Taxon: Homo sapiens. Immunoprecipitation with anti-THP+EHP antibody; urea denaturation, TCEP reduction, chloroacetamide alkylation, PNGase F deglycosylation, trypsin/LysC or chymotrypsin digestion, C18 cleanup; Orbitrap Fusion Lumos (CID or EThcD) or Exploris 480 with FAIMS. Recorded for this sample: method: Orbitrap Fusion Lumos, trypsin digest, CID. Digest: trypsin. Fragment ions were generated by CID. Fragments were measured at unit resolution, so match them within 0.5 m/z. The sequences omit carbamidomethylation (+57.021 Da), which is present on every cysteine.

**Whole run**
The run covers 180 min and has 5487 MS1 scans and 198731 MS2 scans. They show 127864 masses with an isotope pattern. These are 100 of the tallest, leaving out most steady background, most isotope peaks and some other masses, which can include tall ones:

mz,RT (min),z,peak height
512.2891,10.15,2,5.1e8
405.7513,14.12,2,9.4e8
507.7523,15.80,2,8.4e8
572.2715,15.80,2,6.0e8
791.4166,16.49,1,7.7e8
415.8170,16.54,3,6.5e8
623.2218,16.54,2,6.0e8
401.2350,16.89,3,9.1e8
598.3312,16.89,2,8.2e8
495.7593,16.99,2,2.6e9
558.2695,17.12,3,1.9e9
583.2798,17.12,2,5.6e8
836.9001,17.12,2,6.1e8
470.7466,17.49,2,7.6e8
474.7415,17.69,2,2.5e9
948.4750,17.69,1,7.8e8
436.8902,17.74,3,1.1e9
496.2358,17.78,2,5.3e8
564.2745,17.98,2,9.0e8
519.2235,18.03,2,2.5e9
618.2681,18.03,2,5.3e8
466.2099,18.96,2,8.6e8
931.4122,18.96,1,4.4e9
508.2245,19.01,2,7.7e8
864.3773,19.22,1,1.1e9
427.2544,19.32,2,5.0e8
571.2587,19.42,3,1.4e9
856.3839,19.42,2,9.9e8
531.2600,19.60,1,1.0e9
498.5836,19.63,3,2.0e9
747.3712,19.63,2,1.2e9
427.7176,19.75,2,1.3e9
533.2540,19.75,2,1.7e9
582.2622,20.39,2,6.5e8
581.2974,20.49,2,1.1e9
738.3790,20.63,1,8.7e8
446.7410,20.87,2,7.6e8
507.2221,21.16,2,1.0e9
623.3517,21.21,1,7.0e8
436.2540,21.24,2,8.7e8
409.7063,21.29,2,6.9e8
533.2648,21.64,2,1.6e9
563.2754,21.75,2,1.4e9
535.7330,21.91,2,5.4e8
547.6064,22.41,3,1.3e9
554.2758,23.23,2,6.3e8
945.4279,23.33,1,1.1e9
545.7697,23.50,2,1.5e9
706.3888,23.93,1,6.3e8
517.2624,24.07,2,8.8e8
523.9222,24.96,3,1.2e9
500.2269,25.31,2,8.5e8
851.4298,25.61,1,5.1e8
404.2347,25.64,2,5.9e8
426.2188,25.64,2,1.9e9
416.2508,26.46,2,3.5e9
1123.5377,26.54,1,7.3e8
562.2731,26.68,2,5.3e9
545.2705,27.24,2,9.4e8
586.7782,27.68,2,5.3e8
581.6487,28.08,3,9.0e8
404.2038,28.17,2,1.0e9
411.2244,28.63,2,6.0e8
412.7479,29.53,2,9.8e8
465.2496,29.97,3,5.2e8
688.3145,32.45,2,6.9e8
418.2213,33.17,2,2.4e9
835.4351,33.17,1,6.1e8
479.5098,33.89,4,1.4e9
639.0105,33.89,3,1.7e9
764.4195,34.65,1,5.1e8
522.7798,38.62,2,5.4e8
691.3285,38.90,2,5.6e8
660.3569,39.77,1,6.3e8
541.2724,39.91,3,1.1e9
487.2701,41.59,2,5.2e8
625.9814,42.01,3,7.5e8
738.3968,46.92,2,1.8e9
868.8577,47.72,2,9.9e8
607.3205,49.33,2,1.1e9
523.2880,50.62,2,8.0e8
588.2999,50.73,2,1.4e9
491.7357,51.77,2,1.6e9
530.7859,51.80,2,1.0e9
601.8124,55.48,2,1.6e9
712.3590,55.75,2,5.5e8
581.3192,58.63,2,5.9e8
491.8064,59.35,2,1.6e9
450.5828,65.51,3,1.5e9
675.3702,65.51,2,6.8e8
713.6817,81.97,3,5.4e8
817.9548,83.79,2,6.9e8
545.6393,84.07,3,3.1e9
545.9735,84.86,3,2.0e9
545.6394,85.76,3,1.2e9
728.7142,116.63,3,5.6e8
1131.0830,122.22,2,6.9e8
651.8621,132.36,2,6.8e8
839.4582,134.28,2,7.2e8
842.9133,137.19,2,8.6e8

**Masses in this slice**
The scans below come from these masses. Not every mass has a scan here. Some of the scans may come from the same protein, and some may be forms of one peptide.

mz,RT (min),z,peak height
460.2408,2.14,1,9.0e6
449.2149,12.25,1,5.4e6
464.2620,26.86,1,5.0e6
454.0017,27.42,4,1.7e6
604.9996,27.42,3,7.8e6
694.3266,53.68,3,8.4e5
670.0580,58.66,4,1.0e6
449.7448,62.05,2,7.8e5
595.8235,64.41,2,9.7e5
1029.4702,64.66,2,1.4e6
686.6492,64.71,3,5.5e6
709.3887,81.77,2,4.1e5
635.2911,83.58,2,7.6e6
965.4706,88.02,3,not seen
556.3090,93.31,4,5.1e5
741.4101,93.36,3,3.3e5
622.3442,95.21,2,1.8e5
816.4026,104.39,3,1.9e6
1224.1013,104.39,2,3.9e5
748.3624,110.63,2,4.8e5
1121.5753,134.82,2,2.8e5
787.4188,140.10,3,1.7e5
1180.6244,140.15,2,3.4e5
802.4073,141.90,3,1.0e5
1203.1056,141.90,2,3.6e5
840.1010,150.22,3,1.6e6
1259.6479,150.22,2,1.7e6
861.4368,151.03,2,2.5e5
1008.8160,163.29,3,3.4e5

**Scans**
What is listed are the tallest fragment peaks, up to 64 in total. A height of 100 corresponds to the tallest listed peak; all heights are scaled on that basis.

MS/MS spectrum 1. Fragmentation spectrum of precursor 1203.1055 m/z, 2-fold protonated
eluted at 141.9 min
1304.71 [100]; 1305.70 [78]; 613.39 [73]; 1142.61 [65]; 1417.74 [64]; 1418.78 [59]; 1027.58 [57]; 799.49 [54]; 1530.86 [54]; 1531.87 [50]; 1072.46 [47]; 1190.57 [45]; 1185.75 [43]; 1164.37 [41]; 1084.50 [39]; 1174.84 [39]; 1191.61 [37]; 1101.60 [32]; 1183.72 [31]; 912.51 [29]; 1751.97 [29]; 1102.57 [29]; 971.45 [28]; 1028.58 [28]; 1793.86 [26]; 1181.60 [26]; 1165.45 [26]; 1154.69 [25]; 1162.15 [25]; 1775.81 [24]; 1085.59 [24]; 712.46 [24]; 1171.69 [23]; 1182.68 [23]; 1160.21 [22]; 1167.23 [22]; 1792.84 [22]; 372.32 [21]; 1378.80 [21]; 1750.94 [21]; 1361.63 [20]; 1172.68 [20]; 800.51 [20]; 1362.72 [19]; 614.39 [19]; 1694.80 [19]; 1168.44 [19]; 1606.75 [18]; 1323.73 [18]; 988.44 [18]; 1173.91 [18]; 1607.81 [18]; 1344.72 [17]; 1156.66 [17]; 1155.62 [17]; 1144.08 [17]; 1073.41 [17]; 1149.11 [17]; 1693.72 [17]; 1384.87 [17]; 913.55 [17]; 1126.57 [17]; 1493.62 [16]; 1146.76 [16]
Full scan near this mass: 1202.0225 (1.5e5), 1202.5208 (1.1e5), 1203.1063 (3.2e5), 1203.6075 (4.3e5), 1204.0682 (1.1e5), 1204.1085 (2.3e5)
Marked peaks: 372.32: y3 +KPQ, 613.39: y5 +LQ, 712.46: y6 +V, 799.49: y7 +S, 912.51: y8 +L, 1027.58: y9 +D, 1190.57: y10 +Y, 1304.71: y11 +N, 1417.74: y12 +L, 1530.86: y13 +L, 1750.94: y15 +GY, 988.44: b8, 1101.60: b9 +L, 1493.62: b12 +NYD, 1606.75: b13 +L, 1693.72: b14 +S, 1792.84: b15 +V, 971.45: b8-NH3, 1084.50: b9-NH3, 1361.63: b11-NH3, 1775.81: b15-NH3, 614.39: y5 M+1, 800.51: y7 M+1, 913.55: y8 M+1, 1028.58: y9 M+1, 1085.59: b9-NH3 M+1, 1191.61: y10 M+1, 1305.70: y11 M+1, 1362.72: b11-NH3 M+1, 1418.78: y12 M+1, 1531.87: y13 M+1, 1607.81: b13 M+1, 1694.80: b14 M+1, 1751.97: y15 M+1, 1793.86: b15 M+1
Best candidate: YVYNDGYLLNYDLSVLQKPQ - 0.99
Source protein: Olfactomedin-4 (OLFM4, Q6UX06)

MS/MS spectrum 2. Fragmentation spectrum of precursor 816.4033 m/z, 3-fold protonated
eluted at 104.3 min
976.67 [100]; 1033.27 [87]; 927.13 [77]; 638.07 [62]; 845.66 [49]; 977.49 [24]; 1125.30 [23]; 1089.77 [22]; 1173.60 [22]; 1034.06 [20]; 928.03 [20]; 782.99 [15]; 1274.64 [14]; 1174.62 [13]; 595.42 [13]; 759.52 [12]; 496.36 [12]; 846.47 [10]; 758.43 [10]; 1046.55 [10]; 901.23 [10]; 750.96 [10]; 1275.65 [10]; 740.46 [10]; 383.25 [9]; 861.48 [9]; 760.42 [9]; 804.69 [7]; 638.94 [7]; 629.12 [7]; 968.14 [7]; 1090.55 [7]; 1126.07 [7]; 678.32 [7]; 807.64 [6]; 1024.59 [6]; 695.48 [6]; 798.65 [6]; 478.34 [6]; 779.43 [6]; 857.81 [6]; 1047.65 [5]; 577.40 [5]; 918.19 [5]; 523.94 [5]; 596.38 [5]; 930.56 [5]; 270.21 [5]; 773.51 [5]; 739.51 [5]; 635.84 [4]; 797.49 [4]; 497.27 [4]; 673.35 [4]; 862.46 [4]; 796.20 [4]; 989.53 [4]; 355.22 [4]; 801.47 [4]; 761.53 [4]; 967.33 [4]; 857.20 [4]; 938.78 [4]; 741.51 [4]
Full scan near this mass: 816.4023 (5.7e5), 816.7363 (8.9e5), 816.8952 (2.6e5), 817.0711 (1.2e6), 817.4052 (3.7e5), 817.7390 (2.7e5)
Marked peaks: 673.35: y5, 760.42: y6 +S, 861.48: y7 +T, 989.53: y8 +Q, 1046.55: y9 +G, 523.94: y9^2+, 1274.64: y11 +PM, 638.07: y11^2+, 695.48: y12^2+ +D, 759.52: y13^2+ +Q, 845.66: y15^2+ +GD, 927.13: y16^2+ +Y, 976.67: y17^2+ +V, 1033.27: y18^2+ +I, 1089.77: y19^2+ +L, 1125.30: y20^2+ +A, 782.99: y21^3+ +P, 270.21: b3 +TPA, 383.25: b4 +L, 496.36: b5 +I, 595.42: b6 +V, 758.43: b7 +Y, 930.56: b9 +GD, 635.84: b12^2+ +QDP, 478.34: b5-H2O, 577.40: b6-H2O, 740.46: b7-H2O, 797.49: b8-H2O, 355.22: a4, 1173.60: b11 or y21^2+, 497.27: b5 M+1, 596.38: b6 M+1, 741.51: b7-H2O M+1, 761.53: y6 M+1, 862.46: y7 M+1, 1047.65: y9 M+1, 1275.65: y11 M+1
Best candidate: TPALIVYGDQDPMGQTSFEHLK - 0.99
Source protein: Putative protein-lysine deacylase ABHD14B (ABHD14B, Q96IU4)

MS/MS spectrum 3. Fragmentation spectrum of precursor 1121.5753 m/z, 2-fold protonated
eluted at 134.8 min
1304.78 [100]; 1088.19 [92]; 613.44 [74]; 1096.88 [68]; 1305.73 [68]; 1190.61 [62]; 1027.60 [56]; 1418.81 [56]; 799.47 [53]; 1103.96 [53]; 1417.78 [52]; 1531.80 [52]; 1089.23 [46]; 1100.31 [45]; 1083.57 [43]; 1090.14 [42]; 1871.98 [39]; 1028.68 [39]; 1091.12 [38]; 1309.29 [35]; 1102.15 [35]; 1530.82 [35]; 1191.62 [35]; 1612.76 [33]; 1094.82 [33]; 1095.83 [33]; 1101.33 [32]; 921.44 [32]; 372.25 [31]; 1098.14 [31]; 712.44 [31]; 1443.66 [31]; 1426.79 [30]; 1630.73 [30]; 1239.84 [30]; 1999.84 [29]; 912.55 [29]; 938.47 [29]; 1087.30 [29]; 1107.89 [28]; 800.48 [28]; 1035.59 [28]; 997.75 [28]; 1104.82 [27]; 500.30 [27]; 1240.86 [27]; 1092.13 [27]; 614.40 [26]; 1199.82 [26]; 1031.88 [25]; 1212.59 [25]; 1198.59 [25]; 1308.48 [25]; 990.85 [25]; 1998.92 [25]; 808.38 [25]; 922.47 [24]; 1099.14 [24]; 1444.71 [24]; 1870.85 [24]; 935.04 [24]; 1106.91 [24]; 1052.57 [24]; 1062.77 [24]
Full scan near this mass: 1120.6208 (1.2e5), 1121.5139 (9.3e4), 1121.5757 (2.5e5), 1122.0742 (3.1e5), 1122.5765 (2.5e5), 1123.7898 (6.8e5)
Against scan 1, this peptide measures about 163.06 Da lighter. Recurring here: that scan's y6, y7, y8, y9, y10, y11, y12 and y13. Shifted by that mass: scan 1's b9 to 938.47 (b8 here), b13 to 1443.66 (b12 here).
Marked peaks: 372.25: y3 +KPQ, 500.30: y4 +Q, 613.44: y5 +L, 712.44: y6 +V, 799.47: y7 +S, 912.55: y8 +L, 1027.60: y9 +D, 1190.61: y10 +Y, 1304.78: y11 +N, 1417.78: y12 +L, 1530.82: y13 +L, 938.47: b8, 1052.57: b9 +N, 1443.66: b12 +YDL, 1870.85: b16, 1998.92: b17 +K, 808.38: b7-NH3, 921.44: b8-NH3, 1035.59: b9-NH3, 1198.59: b10-NH3, 1612.76: b14-NH3, 614.40: y5 M+1, 800.48: y7 M+1, 1028.68: y9 M+1, 1191.62: y10 M+1, 1305.73: y11 M+1, 1418.81: y12 M+1, 1444.71: b12 M+1, 1999.84: b17 M+1
Best candidate: VYNDGYLLNYDLSVLQKPQ - 0.99
Source protein: Olfactomedin-4 (OLFM4, Q6UX06)

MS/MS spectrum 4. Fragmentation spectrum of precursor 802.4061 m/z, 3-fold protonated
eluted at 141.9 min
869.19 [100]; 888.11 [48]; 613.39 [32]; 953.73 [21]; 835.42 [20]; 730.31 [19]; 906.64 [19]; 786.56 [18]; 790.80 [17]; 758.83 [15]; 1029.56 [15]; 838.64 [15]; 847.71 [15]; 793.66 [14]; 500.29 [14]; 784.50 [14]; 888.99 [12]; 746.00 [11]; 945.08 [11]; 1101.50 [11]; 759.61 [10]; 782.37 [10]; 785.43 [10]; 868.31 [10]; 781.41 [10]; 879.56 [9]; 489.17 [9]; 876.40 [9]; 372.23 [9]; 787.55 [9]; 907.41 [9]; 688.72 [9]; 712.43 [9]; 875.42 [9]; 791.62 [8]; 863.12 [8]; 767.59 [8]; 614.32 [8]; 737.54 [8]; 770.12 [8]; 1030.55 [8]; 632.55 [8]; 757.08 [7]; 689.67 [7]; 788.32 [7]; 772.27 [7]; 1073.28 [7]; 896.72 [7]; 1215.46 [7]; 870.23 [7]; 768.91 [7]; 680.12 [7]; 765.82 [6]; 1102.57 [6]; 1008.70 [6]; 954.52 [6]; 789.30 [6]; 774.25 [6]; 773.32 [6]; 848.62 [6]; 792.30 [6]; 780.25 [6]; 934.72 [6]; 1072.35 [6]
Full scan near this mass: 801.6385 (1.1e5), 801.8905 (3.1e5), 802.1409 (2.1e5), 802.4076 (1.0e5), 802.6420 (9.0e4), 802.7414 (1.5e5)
Same neutral mass as scan 1, at another charge and at about the same time. Shared peaks include scan 1's b9, y3 and y5.
Marked peaks: 372.23: y3 +KPQ, 500.29: y4 +Q, 613.39: y5 +L, 876.40: y15^2+, 875.42: b7, 1101.50: b9 +LL, 1215.46: b10 +N, 953.73: b16^2+, 781.41: y7-H2O, 782.37: y7-NH3, 888.11: b15-H2O^2+, 712.43: y6 or b6, 838.64: y14-H2O^2+ or b14-H2O^2+, 847.71: y14^2+ or b14^2+, 614.32: y5 M+1, 1102.57: b9 M+1
Best candidate: YVYNDGYLLNYDLSVLQKPQ - 0.90
Source protein: Olfactomedin-4 (OLFM4, Q6UX06)

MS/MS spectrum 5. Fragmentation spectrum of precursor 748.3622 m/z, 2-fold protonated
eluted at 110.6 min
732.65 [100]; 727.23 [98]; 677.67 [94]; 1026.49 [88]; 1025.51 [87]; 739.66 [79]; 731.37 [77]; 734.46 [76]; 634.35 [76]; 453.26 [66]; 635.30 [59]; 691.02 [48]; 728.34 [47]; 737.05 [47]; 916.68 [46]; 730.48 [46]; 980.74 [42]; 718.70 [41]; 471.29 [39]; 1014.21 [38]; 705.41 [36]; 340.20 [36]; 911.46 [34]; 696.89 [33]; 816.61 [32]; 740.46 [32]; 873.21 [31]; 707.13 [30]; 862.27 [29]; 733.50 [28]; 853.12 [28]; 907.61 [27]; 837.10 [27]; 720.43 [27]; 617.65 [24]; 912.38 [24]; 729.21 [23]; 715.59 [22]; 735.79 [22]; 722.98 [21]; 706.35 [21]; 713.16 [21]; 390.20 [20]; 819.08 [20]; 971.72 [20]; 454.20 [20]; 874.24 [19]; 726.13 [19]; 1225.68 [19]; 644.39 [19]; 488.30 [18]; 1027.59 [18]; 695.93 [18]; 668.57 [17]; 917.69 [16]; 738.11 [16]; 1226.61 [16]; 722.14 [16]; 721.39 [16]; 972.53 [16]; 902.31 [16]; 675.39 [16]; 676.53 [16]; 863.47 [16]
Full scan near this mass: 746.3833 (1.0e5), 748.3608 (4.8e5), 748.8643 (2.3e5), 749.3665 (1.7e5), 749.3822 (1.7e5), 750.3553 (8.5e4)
Marked peaks: 390.20: y3 +DQK, 634.35: y5 +PF, 911.46: y7 +YN, 1025.51: y8 +N, 1225.68: y10 +SI, 677.67: y11^2+ +Q, 471.29: b4, 862.27: b7 +NYN, 340.20: b3-H2O, 453.26: b4-H2O, 739.66: precursor-H2O^2+, 863.47: b7 M+1, 912.38: y7 M+1, 1226.61: y10 M+1
Best candidate: [Carbamyl]-VQSINYNPFDQK - 0.90
Source protein: Olfactomedin-4 (OLFM4, Q6UX06)

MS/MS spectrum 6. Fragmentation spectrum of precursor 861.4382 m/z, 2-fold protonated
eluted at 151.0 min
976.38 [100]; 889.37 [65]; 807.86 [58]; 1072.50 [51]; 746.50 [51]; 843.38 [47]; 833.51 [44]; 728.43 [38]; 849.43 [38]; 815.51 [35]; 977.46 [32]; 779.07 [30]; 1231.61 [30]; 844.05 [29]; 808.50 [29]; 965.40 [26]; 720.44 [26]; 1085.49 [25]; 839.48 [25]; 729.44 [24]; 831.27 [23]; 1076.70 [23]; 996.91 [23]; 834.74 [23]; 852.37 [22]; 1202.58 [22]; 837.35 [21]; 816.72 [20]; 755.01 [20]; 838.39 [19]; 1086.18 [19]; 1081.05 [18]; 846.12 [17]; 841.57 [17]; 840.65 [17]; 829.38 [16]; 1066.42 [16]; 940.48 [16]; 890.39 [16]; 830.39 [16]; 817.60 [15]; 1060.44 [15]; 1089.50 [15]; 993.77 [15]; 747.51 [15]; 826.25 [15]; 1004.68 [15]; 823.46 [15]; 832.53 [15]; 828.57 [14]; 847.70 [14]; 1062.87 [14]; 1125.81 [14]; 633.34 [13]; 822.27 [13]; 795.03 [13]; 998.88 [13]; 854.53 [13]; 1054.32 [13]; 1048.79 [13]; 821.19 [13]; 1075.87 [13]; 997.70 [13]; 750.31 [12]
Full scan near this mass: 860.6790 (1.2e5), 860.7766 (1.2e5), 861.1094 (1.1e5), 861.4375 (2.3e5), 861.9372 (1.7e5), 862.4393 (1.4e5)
Marked peaks: 889.37: y8, 976.38: y9 +S, 1089.50: y10 +L, 1202.58: y11 +L, 633.34: b6, 746.50: b7 +L, 833.51: b8 +S, 728.43: b7-H2O, 815.51: b8-H2O, 852.37: precursor-H2O^2+, 747.51: b7 M+1, 890.39: y8 M+1, 977.46: y9 M+1
Best candidate: YTIAALLSPYSYSTTA - 0.60; or something unlisted - 0.40
Source protein: Transthyretin (TTR, P02766), if the peptide is right

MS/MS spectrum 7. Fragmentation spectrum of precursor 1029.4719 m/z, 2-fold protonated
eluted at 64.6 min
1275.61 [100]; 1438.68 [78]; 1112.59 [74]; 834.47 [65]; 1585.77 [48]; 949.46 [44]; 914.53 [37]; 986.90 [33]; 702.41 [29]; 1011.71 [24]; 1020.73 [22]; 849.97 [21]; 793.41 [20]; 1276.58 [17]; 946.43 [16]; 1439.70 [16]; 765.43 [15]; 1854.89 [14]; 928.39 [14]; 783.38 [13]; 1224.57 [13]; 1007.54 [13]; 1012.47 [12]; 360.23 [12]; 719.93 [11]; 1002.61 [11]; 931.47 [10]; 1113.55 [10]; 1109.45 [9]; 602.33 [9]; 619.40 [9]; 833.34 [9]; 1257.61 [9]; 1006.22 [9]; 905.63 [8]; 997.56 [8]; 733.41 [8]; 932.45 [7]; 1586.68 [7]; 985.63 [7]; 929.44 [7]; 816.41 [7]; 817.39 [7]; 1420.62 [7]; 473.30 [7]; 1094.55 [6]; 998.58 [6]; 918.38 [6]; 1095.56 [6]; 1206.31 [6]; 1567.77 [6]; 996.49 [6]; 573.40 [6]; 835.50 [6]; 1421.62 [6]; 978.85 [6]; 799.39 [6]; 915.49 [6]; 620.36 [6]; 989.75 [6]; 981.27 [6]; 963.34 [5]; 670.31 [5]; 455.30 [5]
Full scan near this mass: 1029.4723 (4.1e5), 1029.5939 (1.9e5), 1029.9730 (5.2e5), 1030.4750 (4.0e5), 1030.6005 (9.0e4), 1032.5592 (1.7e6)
Marked peaks: 619.40: y6, 733.41: y7 +N, 834.47: y8 +T, 949.46: y9 +D, 1112.59: y10 +Y, 1275.61: y11 +Y, 1438.68: y12 +Y, 719.93: y12^2+, 1585.77: y13 +F, 793.41: y13^2+, 849.97: y14^2+ +I, 914.53: y15^2+ +E, 978.85: y16^2+ +E, 360.23: b3 +TEE, 473.30: b4 +I, 620.36: b5 +F, 783.38: b6 +Y, 946.43: b7 +Y, 1109.45: b8 +Y, 1224.57: b9 +D, 1854.89: b15, 816.41: y8-H2O, 931.47: y9-H2O, 1094.55: y10-H2O, 1257.61: y11-H2O, 1420.62: y12-H2O, 1567.77: y13-H2O, 905.63: y15-H2O^2+, 455.30: b4-H2O, 765.43: b6-H2O, 928.39: b7-H2O, 918.38: a7, 602.33: b5-H2O or y6-NH3, 1020.73: precursor-H2O^2+, 835.50: y8 M+1, 1113.55: y10 M+1, 1276.58: y11 M+1, 1586.68: y13 M+1
Best candidate: TEEIFYYYDTNTGKEGK - 0.99
Source protein: Olfactomedin-4 (OLFM4, Q6UX06)

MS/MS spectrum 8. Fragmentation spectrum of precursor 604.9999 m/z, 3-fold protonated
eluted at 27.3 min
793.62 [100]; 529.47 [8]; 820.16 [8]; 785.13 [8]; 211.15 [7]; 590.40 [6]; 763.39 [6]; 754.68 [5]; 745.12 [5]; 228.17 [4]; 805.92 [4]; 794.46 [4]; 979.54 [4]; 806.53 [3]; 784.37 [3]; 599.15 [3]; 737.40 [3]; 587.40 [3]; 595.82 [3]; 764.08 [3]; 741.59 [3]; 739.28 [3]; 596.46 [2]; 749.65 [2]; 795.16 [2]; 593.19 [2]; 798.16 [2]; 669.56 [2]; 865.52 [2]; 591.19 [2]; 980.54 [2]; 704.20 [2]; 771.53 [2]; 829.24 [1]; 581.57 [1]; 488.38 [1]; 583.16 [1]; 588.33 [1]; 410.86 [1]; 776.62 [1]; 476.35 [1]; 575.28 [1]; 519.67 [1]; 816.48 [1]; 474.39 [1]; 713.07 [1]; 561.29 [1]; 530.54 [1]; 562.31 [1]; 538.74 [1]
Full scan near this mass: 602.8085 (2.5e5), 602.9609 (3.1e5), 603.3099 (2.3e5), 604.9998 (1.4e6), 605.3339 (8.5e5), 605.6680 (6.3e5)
Marked peaks: 590.40: y5, 737.40: y6 +F, 745.12: y12^2+, 793.62: y13^2+ +P, 529.47: y13^3+, 228.17: b2 +AR, 763.39: b13^2+, 820.16: b14^2+ +I, 211.15: b2-NH3, 599.15: precursor-H2O^3+
Best candidate: ARPPLREQQFNSTIR - 0.99

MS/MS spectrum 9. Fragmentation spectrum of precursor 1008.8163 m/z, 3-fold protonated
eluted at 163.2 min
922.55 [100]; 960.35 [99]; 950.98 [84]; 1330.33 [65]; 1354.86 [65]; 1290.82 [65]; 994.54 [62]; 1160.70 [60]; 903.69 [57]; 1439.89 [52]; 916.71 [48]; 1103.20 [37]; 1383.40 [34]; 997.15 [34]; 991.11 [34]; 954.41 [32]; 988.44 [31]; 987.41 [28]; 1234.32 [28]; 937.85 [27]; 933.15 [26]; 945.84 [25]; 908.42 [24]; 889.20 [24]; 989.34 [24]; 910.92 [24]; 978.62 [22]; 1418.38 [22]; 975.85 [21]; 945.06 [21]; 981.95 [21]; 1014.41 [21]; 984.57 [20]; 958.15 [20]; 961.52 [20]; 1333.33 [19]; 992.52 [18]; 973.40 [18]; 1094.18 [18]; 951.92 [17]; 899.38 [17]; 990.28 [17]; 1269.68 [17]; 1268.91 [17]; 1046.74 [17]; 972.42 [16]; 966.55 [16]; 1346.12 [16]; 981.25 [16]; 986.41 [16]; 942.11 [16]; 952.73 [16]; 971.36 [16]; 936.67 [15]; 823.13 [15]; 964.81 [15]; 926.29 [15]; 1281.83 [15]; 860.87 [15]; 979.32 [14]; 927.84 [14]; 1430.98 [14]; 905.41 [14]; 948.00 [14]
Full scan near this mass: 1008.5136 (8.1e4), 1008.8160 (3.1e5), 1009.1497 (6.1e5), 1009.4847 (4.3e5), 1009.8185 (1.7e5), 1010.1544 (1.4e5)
Marked peaks: 942.11: y16^2+, 1330.33: y22^2+, 899.38: b8, 1014.41: b9 +D, 910.92: b15^2+, 1103.20: b19^2+, 1160.70: b20^2+ +D, 1234.32: b21^2+ +F, 1290.82: b22^2+ +L, 1354.86: b23^2+ +Q, 903.69: b23^3+, 1383.40: b24^2+ +G, 922.55: b24^3+, 1439.89: b25^2+ +L, 960.35: b25^3+, 1046.74: y9 or b18^2+, 1281.83: y21^2+ or b22-H2O^2+
Best candidate: [Carbamyl]-GAGHPCYLDKPEEWHTGLLDFLQGLQ - 0.75; or something unlisted - 0.25
Source protein: Putative protein-lysine deacylase ABHD14B (ABHD14B, Q96IU4), if the peptide is right

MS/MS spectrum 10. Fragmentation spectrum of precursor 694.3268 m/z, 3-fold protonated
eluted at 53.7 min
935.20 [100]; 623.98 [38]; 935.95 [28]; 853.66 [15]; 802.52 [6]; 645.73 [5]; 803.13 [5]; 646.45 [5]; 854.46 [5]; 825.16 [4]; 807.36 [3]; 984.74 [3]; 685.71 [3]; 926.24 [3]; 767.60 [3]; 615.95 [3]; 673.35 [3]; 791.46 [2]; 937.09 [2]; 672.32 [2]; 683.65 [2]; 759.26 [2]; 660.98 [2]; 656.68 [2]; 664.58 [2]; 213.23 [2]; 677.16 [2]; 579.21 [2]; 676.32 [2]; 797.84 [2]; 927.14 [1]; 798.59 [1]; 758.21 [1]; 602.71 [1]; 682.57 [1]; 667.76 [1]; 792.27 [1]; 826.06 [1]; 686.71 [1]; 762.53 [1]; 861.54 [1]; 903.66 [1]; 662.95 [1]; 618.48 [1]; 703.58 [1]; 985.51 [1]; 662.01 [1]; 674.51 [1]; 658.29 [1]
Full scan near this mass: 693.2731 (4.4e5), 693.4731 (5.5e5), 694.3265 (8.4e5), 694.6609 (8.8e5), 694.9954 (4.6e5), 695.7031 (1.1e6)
Marked peaks: 673.35: y5, 645.73: y11^2+, 767.60: y13^2+ +QD, 825.16: y14^2+ +D, 853.66: y15^2+ +G, 935.20: y16^2+ +Y, 623.98: y16^3+, 984.74: y17^2+ +V, 791.46: b7, 674.51: y5 M+1, 792.27: b7 M+1
Best candidate: IVYGDQDPM[Oxidation]GQTSFEHLK - 0.95
Source protein: Putative protein-lysine deacylase ABHD14B (ABHD14B, Q96IU4)

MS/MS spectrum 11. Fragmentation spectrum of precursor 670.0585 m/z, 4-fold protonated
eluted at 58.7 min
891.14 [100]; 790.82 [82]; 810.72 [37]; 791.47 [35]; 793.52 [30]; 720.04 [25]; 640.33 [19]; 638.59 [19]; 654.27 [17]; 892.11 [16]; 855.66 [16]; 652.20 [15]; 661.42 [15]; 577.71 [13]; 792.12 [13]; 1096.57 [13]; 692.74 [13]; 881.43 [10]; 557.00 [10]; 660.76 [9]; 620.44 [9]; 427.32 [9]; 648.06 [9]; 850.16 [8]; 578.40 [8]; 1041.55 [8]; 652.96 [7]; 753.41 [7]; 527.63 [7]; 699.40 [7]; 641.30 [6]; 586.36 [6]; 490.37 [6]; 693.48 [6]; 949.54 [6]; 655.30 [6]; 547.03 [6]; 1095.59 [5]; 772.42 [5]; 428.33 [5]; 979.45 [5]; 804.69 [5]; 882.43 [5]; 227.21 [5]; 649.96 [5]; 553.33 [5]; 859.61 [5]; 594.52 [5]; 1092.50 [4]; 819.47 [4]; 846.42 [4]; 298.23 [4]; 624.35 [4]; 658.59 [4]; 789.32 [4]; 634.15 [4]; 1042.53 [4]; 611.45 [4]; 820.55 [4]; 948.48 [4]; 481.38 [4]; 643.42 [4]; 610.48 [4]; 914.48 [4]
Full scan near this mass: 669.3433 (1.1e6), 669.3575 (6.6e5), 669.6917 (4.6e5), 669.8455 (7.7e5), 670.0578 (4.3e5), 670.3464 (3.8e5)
Relative to scan 7, the neutral mass is about 619.28 Da heavier. Shared peaks include that scan's y9, y12^2+, y13^2+ and y15^2+. Shifted by that mass: that scan's b3 to 979.45 (b8 here), b4 to 1092.50 (b9 here).
Marked peaks: 949.54: y9, 557.00: y10^2+ +Y, 638.59: y11^2+ +Y, 720.04: y12^2+ +Y, 793.52: y13^2+ +F, 914.48: y15^2+ +EI, 810.72: y20^3+, 979.45: b8, 1092.50: b9 +I, 692.74: b11-H2O^2+, 620.44: b10^2+ or b5
Best candidate: TM[Oxidation]NTRTEEIFYYYDTNTGKEGK - 0.99
Source protein: Olfactomedin-4 (OLFM4, Q6UX06)

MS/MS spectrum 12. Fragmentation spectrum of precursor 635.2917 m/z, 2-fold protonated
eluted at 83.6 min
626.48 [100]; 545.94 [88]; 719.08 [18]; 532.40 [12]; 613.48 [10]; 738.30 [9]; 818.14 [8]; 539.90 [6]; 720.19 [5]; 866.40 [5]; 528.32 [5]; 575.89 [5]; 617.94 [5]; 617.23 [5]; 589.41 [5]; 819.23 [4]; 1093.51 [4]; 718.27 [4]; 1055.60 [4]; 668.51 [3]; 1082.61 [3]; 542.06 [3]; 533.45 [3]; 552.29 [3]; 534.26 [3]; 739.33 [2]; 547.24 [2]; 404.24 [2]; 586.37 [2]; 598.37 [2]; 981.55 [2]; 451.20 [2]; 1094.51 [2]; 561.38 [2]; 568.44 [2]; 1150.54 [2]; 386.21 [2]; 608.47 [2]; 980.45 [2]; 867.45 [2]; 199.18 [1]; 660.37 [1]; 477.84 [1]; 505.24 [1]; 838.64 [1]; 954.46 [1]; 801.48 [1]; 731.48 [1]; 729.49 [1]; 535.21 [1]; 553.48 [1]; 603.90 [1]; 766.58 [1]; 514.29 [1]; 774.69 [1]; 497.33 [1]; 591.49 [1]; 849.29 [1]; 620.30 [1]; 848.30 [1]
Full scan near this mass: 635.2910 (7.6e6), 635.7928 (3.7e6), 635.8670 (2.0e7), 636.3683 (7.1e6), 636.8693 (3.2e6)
Marked peaks: 404.24: y4, 532.40: y5 +Q, 718.27: y6 +W, 552.29: b5, 738.30: b6 +W, 866.40: b7 +Q, 980.45: b8 +N, 1093.51: b9 +L, 1150.54: b10 +G, 626.48: precursor-H2O^2+, 533.45: y5 M+1, 553.48: b5 M+1, 739.33: b6 M+1, 867.45: b7 M+1, 1094.51: b9 M+1
Best candidate: FSSETWQNLGT - 0.99
Source protein: Putative protein-lysine deacylase ABHD14B (ABHD14B, Q96IU4)

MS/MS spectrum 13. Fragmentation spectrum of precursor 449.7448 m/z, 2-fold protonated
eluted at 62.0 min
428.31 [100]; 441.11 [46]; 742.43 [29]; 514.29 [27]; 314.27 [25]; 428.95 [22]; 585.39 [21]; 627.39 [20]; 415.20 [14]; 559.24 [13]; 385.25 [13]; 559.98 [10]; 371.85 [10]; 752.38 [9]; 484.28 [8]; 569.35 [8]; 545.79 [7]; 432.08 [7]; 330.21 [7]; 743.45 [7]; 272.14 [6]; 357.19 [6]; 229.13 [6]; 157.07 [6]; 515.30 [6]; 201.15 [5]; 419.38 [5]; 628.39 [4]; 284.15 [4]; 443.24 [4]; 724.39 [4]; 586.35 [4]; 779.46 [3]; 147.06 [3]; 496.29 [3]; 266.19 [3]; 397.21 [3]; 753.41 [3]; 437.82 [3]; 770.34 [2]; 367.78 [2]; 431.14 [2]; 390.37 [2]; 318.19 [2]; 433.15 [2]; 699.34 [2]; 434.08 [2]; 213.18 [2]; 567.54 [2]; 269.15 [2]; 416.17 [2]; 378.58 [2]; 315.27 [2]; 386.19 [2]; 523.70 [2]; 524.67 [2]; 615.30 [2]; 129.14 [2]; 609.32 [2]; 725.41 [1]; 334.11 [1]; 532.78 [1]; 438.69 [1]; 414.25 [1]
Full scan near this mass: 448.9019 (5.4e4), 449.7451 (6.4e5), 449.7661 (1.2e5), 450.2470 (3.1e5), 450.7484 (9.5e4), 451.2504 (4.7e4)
Marked peaks: 147.06: y1 +K, 284.15: y2 +H, 415.20: y3 +M, 514.29: y4 +V, 627.39: y5 +I, 314.27: y5^2+, 742.43: y6 +D, 371.85: y6^2+, 157.07: b1 +[Carbamyl]-L, 272.14: b2 +D, 385.25: b3 +I, 484.28: b4 +V, 615.30: b5 +M, 752.38: b6 +H, 266.19: y2-H2O, 397.21: y3-H2O, 496.29: y4-H2O, 357.19: a3, 441.11: precursor-H2O^2+, 386.19: b3 M+1, 416.17: y3 M+1, 515.30: y4 M+1, 628.39: y5 M+1, 743.45: y6 M+1, 753.41: b6 M+1
Best candidate: [Carbamyl]-LDIVMHK - 0.85; or something unlisted - 0.15
Source protein: Olfactomedin-4 (OLFM4, Q6UX06)

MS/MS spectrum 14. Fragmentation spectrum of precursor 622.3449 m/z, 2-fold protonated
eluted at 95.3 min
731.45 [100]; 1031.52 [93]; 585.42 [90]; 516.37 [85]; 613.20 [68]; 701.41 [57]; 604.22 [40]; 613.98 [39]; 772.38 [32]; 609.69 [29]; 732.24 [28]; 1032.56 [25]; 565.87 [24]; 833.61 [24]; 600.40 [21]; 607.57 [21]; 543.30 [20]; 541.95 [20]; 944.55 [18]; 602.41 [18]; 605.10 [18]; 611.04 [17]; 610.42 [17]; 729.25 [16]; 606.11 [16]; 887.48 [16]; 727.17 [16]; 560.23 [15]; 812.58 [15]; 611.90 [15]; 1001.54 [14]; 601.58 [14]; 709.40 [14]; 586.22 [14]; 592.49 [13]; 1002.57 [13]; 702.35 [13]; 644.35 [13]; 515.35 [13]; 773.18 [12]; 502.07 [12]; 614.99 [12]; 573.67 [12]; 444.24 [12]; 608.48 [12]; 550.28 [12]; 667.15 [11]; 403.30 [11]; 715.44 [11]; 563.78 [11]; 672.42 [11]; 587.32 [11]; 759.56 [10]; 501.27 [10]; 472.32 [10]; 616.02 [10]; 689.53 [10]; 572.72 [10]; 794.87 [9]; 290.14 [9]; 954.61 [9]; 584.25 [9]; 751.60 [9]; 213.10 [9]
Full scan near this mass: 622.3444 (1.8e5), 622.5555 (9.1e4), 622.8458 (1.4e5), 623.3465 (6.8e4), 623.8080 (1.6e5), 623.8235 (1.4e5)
Marked peaks: 290.14: y2 +DR, 403.30: y3 +L, 516.37: y4 +L, 644.35: y5 +Q, 701.41: y6 +G, 887.48: y7 +W, 444.24: y7^2+, 944.55: y8 +G, 1031.52: y9 +S, 565.87: y10^2+ +V, 213.10: b2 +LV, 543.30: b5 +SGW, 600.40: b6 +G, 954.61: b9 +QLL, 613.20: precursor-H2O^2+, 702.35: y6 M+1, 1032.56: y9 M+1
Best candidate: LVSGWGQLLDR - 0.99
Source protein: Coagulation factor VII (F7, P08709)

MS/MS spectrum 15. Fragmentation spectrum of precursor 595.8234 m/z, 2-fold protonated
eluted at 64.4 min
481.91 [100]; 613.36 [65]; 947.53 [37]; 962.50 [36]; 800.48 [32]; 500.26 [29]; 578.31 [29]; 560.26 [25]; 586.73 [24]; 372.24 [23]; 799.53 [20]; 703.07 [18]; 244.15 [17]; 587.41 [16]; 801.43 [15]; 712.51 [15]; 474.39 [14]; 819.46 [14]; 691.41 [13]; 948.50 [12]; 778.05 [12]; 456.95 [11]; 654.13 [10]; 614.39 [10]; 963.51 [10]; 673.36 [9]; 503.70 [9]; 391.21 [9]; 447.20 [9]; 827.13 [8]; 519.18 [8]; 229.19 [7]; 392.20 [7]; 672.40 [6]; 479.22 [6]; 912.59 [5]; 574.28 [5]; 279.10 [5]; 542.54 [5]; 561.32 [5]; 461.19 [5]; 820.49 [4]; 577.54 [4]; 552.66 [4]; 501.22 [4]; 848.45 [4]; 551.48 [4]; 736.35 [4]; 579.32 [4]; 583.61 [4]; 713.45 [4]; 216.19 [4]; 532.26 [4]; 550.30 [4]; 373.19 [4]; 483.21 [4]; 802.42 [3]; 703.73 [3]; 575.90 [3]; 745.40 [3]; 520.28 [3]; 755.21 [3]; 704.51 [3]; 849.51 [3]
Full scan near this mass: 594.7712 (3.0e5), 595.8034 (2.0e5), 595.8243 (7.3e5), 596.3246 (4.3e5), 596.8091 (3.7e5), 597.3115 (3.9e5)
Relative to scan 3, this peptide measures about 1051.50 Da lighter. The peaks in common include that scan's y3, y4, y5, y6, y7 and y8. Moved by the same mass: scan 3's b16 to 819.46 (b7 here), b17 to 947.53 (b8 here).
Marked peaks: 244.15: y2 +PQ, 372.24: y3 +K, 500.26: y4 +Q, 613.36: y5 +L, 712.51: y6 +V, 799.53: y7 +S, 912.59: y8 +L, 456.95: y8^2+, 279.10: b2 +YD, 479.22: b4 +LS, 578.31: b5 +V, 691.41: b6 +L, 819.46: b7 +Q, 947.53: b8 +K, 474.39: b8^2+, 483.21: y4-NH3, 461.19: b4-H2O, 560.26: b5-H2O, 673.36: b6-H2O, 550.30: a5, 586.73: precursor-H2O^2+, 373.19: y3 M+1, 501.22: y4 M+1, 561.32: b5-H2O M+1, 579.32: b5 M+1, 614.39: y5 M+1, 713.45: y6 M+1, 820.49: b7 M+1, 948.50: b8 M+1
Best candidate: YDLSVLQKPQ - 0.99
Source protein: Olfactomedin-4 (OLFM4, Q6UX06)

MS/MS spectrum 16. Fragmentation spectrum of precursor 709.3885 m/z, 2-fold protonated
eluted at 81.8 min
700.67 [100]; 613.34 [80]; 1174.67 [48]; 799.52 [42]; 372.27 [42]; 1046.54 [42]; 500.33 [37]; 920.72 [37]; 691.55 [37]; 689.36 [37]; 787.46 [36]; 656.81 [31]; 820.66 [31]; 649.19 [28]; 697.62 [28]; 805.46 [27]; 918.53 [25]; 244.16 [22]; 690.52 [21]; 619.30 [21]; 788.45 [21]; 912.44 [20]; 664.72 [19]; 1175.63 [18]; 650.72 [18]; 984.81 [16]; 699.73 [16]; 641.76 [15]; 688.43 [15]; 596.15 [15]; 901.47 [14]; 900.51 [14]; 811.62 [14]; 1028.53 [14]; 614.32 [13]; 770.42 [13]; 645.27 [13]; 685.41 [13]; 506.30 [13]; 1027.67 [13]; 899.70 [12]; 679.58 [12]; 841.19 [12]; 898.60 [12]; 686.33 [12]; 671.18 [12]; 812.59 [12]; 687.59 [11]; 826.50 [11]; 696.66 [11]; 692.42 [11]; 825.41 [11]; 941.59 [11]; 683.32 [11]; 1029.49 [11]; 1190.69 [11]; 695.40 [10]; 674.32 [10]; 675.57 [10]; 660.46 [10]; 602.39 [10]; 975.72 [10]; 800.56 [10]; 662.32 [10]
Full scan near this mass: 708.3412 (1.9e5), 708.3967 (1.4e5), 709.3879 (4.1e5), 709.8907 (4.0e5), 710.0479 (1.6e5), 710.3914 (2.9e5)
Compared with scan 15, this peptide measures about 227.13 Da heavier. The peaks in common include that scan's y2, y3, y4, y5, y7 and y8. Moved by the same mass: that scan's b2 to 506.30 (b4 here), b5 to 805.46 (b7 here), b6 to 918.53 (b8 here), b7 to 1046.54 (b9 here), b8 to 1174.67 (b10 here).
Marked peaks: 244.16: y2 +PQ, 372.27: y3 +K, 500.33: y4 +Q, 613.34: y5 +L, 799.52: y7 +SV, 912.44: y8 +L, 1027.67: y9 +D, 1190.69: y10 +Y, 506.30: b4, 619.30: b5 +L, 805.46: b7 +SV, 918.53: b8 +L, 1046.54: b9 +Q, 1174.67: b10 +K, 695.40: y6-NH3, 602.39: b5-NH3, 688.43: b6-H2O, 689.36: b6-NH3, 787.46: b7-H2O, 900.51: b8-H2O, 901.47: b8-NH3, 1028.53: b9-H2O, 700.67: precursor-H2O^2+, 614.32: y5 M+1, 690.52: b6-NH3 M+1, 800.56: y7 M+1, 1029.49: b9-H2O M+1, 1175.63: b10 M+1
Best candidate: LNYDLSVLQKPQ - 0.99
Source protein: Olfactomedin-4 (OLFM4, Q6UX06)

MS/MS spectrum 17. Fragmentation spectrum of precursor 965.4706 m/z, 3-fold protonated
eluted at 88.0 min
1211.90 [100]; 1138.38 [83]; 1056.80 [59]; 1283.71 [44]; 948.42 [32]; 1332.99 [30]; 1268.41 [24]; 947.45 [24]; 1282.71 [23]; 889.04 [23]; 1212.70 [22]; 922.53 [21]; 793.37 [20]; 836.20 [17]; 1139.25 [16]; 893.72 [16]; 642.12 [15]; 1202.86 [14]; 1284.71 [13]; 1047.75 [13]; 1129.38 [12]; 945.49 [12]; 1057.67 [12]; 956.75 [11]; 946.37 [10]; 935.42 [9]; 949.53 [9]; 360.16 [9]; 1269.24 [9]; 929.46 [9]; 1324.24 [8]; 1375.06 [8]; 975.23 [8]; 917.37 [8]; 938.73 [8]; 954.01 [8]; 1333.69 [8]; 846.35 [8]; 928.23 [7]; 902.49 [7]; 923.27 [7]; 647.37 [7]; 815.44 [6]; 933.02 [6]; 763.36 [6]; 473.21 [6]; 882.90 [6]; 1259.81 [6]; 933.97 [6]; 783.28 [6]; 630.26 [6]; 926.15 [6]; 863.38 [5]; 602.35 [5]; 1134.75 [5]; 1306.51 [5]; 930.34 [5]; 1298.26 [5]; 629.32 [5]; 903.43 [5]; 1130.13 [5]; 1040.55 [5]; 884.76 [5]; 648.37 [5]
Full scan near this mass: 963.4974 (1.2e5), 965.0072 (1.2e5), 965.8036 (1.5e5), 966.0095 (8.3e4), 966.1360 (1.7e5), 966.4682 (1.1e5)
Compared with scan 7, this peptide measures about 836.46 Da heavier. Shared peaks include scan 7's b3, b4 and b6. Shifted by that mass, divided by the ion's charge: scan 7's y12^2+ to 1138.38 (y19^2+ here), y13^2+ to 1211.90 (y20^2+ here), y14^2+ to 1268.41 (y21^2+ here), y15^2+ to 1332.99 (y22^2+ here).
Marked peaks: 1040.55: y9, 836.20: y15^2+, 893.72: y16^2+ +D, 975.23: y17^2+ +Y, 1056.80: y18^2+ +Y, 1138.38: y19^2+ +Y, 1211.90: y20^2+ +F, 1268.41: y21^2+ +I, 1332.99: y22^2+ +E, 889.04: y22^3+, 360.16: b3 +TEE, 473.21: b4 +I, 783.28: b6 +FY, 863.38: b14^2+, 956.75: b16^2+ +EG, 1134.75: b19^2+ +KLD, 1375.06: b23^2+, 1047.75: y18-H2O^2+, 602.35: b5-H2O, 947.45: b16-H2O^2+
Best candidate: TEEIFYYYDTNTGKEGKLDIVMHK - 0.99
Source protein: Olfactomedin-4 (OLFM4, Q6UX06)

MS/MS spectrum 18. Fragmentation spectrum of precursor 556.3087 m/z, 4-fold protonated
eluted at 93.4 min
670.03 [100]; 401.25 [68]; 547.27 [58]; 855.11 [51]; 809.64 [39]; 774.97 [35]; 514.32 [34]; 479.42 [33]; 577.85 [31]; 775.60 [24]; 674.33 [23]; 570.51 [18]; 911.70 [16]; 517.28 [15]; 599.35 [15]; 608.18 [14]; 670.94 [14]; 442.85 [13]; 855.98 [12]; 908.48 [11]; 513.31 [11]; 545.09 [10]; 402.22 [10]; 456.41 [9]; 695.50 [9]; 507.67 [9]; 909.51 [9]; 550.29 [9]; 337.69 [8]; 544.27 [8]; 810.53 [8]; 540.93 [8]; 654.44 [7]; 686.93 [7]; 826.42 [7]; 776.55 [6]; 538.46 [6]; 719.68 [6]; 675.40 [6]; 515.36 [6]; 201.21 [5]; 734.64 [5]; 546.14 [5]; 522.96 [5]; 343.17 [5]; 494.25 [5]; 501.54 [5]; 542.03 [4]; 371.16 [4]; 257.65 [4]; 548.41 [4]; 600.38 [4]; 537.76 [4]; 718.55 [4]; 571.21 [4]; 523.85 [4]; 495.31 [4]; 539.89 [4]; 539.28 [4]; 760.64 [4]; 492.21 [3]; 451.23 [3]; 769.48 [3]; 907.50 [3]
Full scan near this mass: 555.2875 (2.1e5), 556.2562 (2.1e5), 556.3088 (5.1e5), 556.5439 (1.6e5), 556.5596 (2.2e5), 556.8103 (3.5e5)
Marked peaks: 401.25: y3 +PER, 514.32: y4 +L, 442.85: y7^2+ +PLC, 550.29: y14^3+, 670.03: b12^2+, 855.11: b15^2+ +PLC, 911.70: b16^2+ +L, 608.18: b16^3+, 337.69: b6^2+ or y5^2+, 479.42: y12^3+ or b13^3+, 517.28: y13^3+ or b14^3+, 674.33: y5 or b6, 774.97: y13^2+ or b14^2+, 402.22: y3 M+1, 515.36: y4 M+1
Best candidate: LHQPVVLTDHVVPLCLPER - 0.99
Source protein: Coagulation factor VII (F7, P08709)

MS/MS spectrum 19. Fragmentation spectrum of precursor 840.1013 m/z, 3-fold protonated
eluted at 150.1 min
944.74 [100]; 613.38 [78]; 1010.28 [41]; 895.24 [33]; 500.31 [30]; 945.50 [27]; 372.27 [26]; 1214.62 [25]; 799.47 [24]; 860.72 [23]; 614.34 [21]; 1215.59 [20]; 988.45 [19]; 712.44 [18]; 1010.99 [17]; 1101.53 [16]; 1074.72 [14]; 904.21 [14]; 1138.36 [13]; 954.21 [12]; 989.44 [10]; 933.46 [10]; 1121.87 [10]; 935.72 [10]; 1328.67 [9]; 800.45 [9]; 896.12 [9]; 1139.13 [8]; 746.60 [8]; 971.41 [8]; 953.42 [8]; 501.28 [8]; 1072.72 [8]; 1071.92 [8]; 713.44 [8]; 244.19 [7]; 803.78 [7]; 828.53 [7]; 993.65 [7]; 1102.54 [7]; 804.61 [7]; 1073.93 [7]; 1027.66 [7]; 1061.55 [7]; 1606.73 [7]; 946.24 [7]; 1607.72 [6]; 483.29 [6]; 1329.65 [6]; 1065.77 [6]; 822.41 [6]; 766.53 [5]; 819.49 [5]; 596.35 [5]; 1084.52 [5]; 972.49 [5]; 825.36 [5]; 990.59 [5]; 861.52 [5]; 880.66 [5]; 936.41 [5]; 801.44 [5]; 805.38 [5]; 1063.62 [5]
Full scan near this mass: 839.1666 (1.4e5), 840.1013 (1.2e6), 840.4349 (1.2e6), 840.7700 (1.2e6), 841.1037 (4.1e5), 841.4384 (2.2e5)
Against scan 4, the neutral mass is about 113.09 Da heavier. Shared peaks include scan 4's y3, y4 and y5. Moved by the same mass, divided by the ion's charge: scan 4's b7 to 988.45 (b8 here), b9 to 1214.62 (b10 here), b10 to 1328.67 (b11 here), b16^2+ to 1010.28 (b17^2+ here).
Marked peaks: 244.19: y2 +PQ, 372.27: y3 +K, 500.31: y4 +Q, 613.38: y5 +L, 712.44: y6 +V, 799.47: y7 +S, 1027.66: y9 +DL, 933.46: y16^2+, 1071.92: y18^2+ +YN, 1121.87: y19^2+ +V, 825.36: b7, 988.45: b8 +Y, 1101.53: b9 +L, 1214.62: b10 +L, 1328.67: b11 +N, 746.60: b12^2+ +Y, 1606.73: b13 +D, 860.72: b14^2+ +L, 904.21: b15^2+ +S, 953.42: b16^2+ +V, 1010.28: b17^2+ +L, 1138.36: b19^2+ +QK, 483.29: y4-NH3, 971.41: b8-NH3, 1084.52: b9-NH3, 895.24: b15-H2O^2+, 944.74: b16-H2O^2+, 501.28: y4 M+1, 614.34: y5 M+1, 713.44: y6 M+1, 800.45: y7 M+1, 972.49: b8-NH3 M+1, 989.44: b8 M+1, 1102.54: b9 M+1, 1215.59: b10 M+1, 1329.65: b11 M+1, 1607.72: b13 M+1
Best candidate: LYVYNDGYLLNYDLSVLQKPQ - 0.99
Source protein: Olfactomedin-4 (OLFM4, Q6UX06)

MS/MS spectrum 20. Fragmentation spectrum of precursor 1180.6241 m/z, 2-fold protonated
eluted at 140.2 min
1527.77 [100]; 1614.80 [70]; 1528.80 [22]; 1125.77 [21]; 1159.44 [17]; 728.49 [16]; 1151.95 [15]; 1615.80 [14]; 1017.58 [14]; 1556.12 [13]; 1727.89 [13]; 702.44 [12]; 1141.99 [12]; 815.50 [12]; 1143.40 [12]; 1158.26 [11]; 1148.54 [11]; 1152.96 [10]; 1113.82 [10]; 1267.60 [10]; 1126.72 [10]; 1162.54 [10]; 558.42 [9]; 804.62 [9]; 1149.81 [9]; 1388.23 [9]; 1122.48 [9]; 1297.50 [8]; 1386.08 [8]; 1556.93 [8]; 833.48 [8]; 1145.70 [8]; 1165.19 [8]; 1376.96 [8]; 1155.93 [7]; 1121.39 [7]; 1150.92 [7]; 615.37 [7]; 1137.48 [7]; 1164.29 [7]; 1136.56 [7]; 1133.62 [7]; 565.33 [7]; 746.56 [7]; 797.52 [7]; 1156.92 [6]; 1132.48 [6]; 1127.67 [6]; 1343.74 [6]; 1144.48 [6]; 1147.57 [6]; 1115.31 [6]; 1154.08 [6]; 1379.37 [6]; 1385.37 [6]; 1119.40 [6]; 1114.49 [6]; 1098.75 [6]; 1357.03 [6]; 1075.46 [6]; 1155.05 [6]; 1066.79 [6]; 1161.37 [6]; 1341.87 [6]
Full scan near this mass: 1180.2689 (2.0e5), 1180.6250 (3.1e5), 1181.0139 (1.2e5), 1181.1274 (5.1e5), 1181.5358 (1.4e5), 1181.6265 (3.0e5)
Marked peaks: 558.42: y5, 1017.58: y10, 1267.60: y12 +SY, 1527.77: y14 +PY, 1614.80: y15 +S, 1727.89: y16 +L, 746.56: b7, 833.48: b8 +S, 1343.74: b12, 615.37: b6-H2O, 815.50: b8-H2O, 1075.46: b10-H2O, 728.49: b7-H2O or y7, 1162.54: b11-H2O or y11-H2O, 1528.80: y14 M+1, 1615.80: y15 M+1
Best candidate: YTIAALLSPYSYSTTAVVTNPK - 0.90
Source protein: Transthyretin (TTR, P02766)

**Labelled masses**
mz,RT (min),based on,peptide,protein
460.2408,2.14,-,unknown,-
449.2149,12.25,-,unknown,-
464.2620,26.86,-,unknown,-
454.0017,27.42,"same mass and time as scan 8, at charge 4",ARPPLREQQFNSTIR,-
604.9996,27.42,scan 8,ARPPLREQQFNSTIR,-
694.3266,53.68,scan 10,IVYGDQDPM[Oxidation]GQTSFEHLK,ABHD14B
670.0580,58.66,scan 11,TM[Oxidation]NTRTEEIFYYYDTNTGKEGK,OLFM4
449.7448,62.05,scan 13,[Carbamyl]-LDIVMHK,OLFM4
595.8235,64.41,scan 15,YDLSVLQKPQ,OLFM4
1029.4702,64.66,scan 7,TEEIFYYYDTNTGKEGK,OLFM4
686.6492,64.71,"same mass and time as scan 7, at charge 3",TEEIFYYYDTNTGKEGK,OLFM4
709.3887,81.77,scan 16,LNYDLSVLQKPQ,OLFM4
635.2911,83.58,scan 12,FSSETWQNLGT,ABHD14B
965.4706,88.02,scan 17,TEEIFYYYDTNTGKEGKLDIVMHK,OLFM4
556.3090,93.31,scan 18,LHQPVVLTDHVVPLCLPER,F7
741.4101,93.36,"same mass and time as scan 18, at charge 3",LHQPVVLTDHVVPLCLPER,F7
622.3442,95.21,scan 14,LVSGWGQLLDR,F7
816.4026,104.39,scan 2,TPALIVYGDQDPMGQTSFEHLK,ABHD14B
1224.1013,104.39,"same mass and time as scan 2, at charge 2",TPALIVYGDQDPMGQTSFEHLK,ABHD14B
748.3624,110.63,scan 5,[Carbamyl]-VQSINYNPFDQK,OLFM4
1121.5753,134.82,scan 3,VYNDGYLLNYDLSVLQKPQ,OLFM4
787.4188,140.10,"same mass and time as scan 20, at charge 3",YTIAALLSPYSYSTTAVVTNPK,TTR
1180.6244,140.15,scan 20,YTIAALLSPYSYSTTAVVTNPK,TTR
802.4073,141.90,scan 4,YVYNDGYLLNYDLSVLQKPQ,OLFM4
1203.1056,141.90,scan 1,YVYNDGYLLNYDLSVLQKPQ,OLFM4
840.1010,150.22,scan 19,LYVYNDGYLLNYDLSVLQKPQ,OLFM4
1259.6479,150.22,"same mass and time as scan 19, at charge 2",LYVYNDGYLLNYDLSVLQKPQ,OLFM4
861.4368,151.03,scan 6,YTIAALLSPYSYSTTA (uncertain),"TTR, if the peptide is right"
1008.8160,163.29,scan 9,[Carbamyl]-GAGHPCYLDKPEEWHTGLLDFLQGLQ (uncertain),"ABHD14B, if the peptide is right"

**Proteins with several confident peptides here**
- Scans 1, 3, 4, 5, 7, 11, 13, 15, 16, 17 and 19: 10 peptides of Olfactomedin-4 (OLFM4, Q6UX06). These scans cover residues 445-473 and 478-510 of its 510 residues.
- Scans 2, 10 and 12: 3 peptides of Putative protein-lysine deacylase ABHD14B (ABHD14B, Q96IU4). These scans cover residues 43-53 and 152-173 of its 210 residues. Scan 9 may belong here too.
- Scans 14 and 18: 2 peptides of Coagulation factor VII (F7, P08709). These scans cover residues 308-326 and 340-350 of its 466 residues.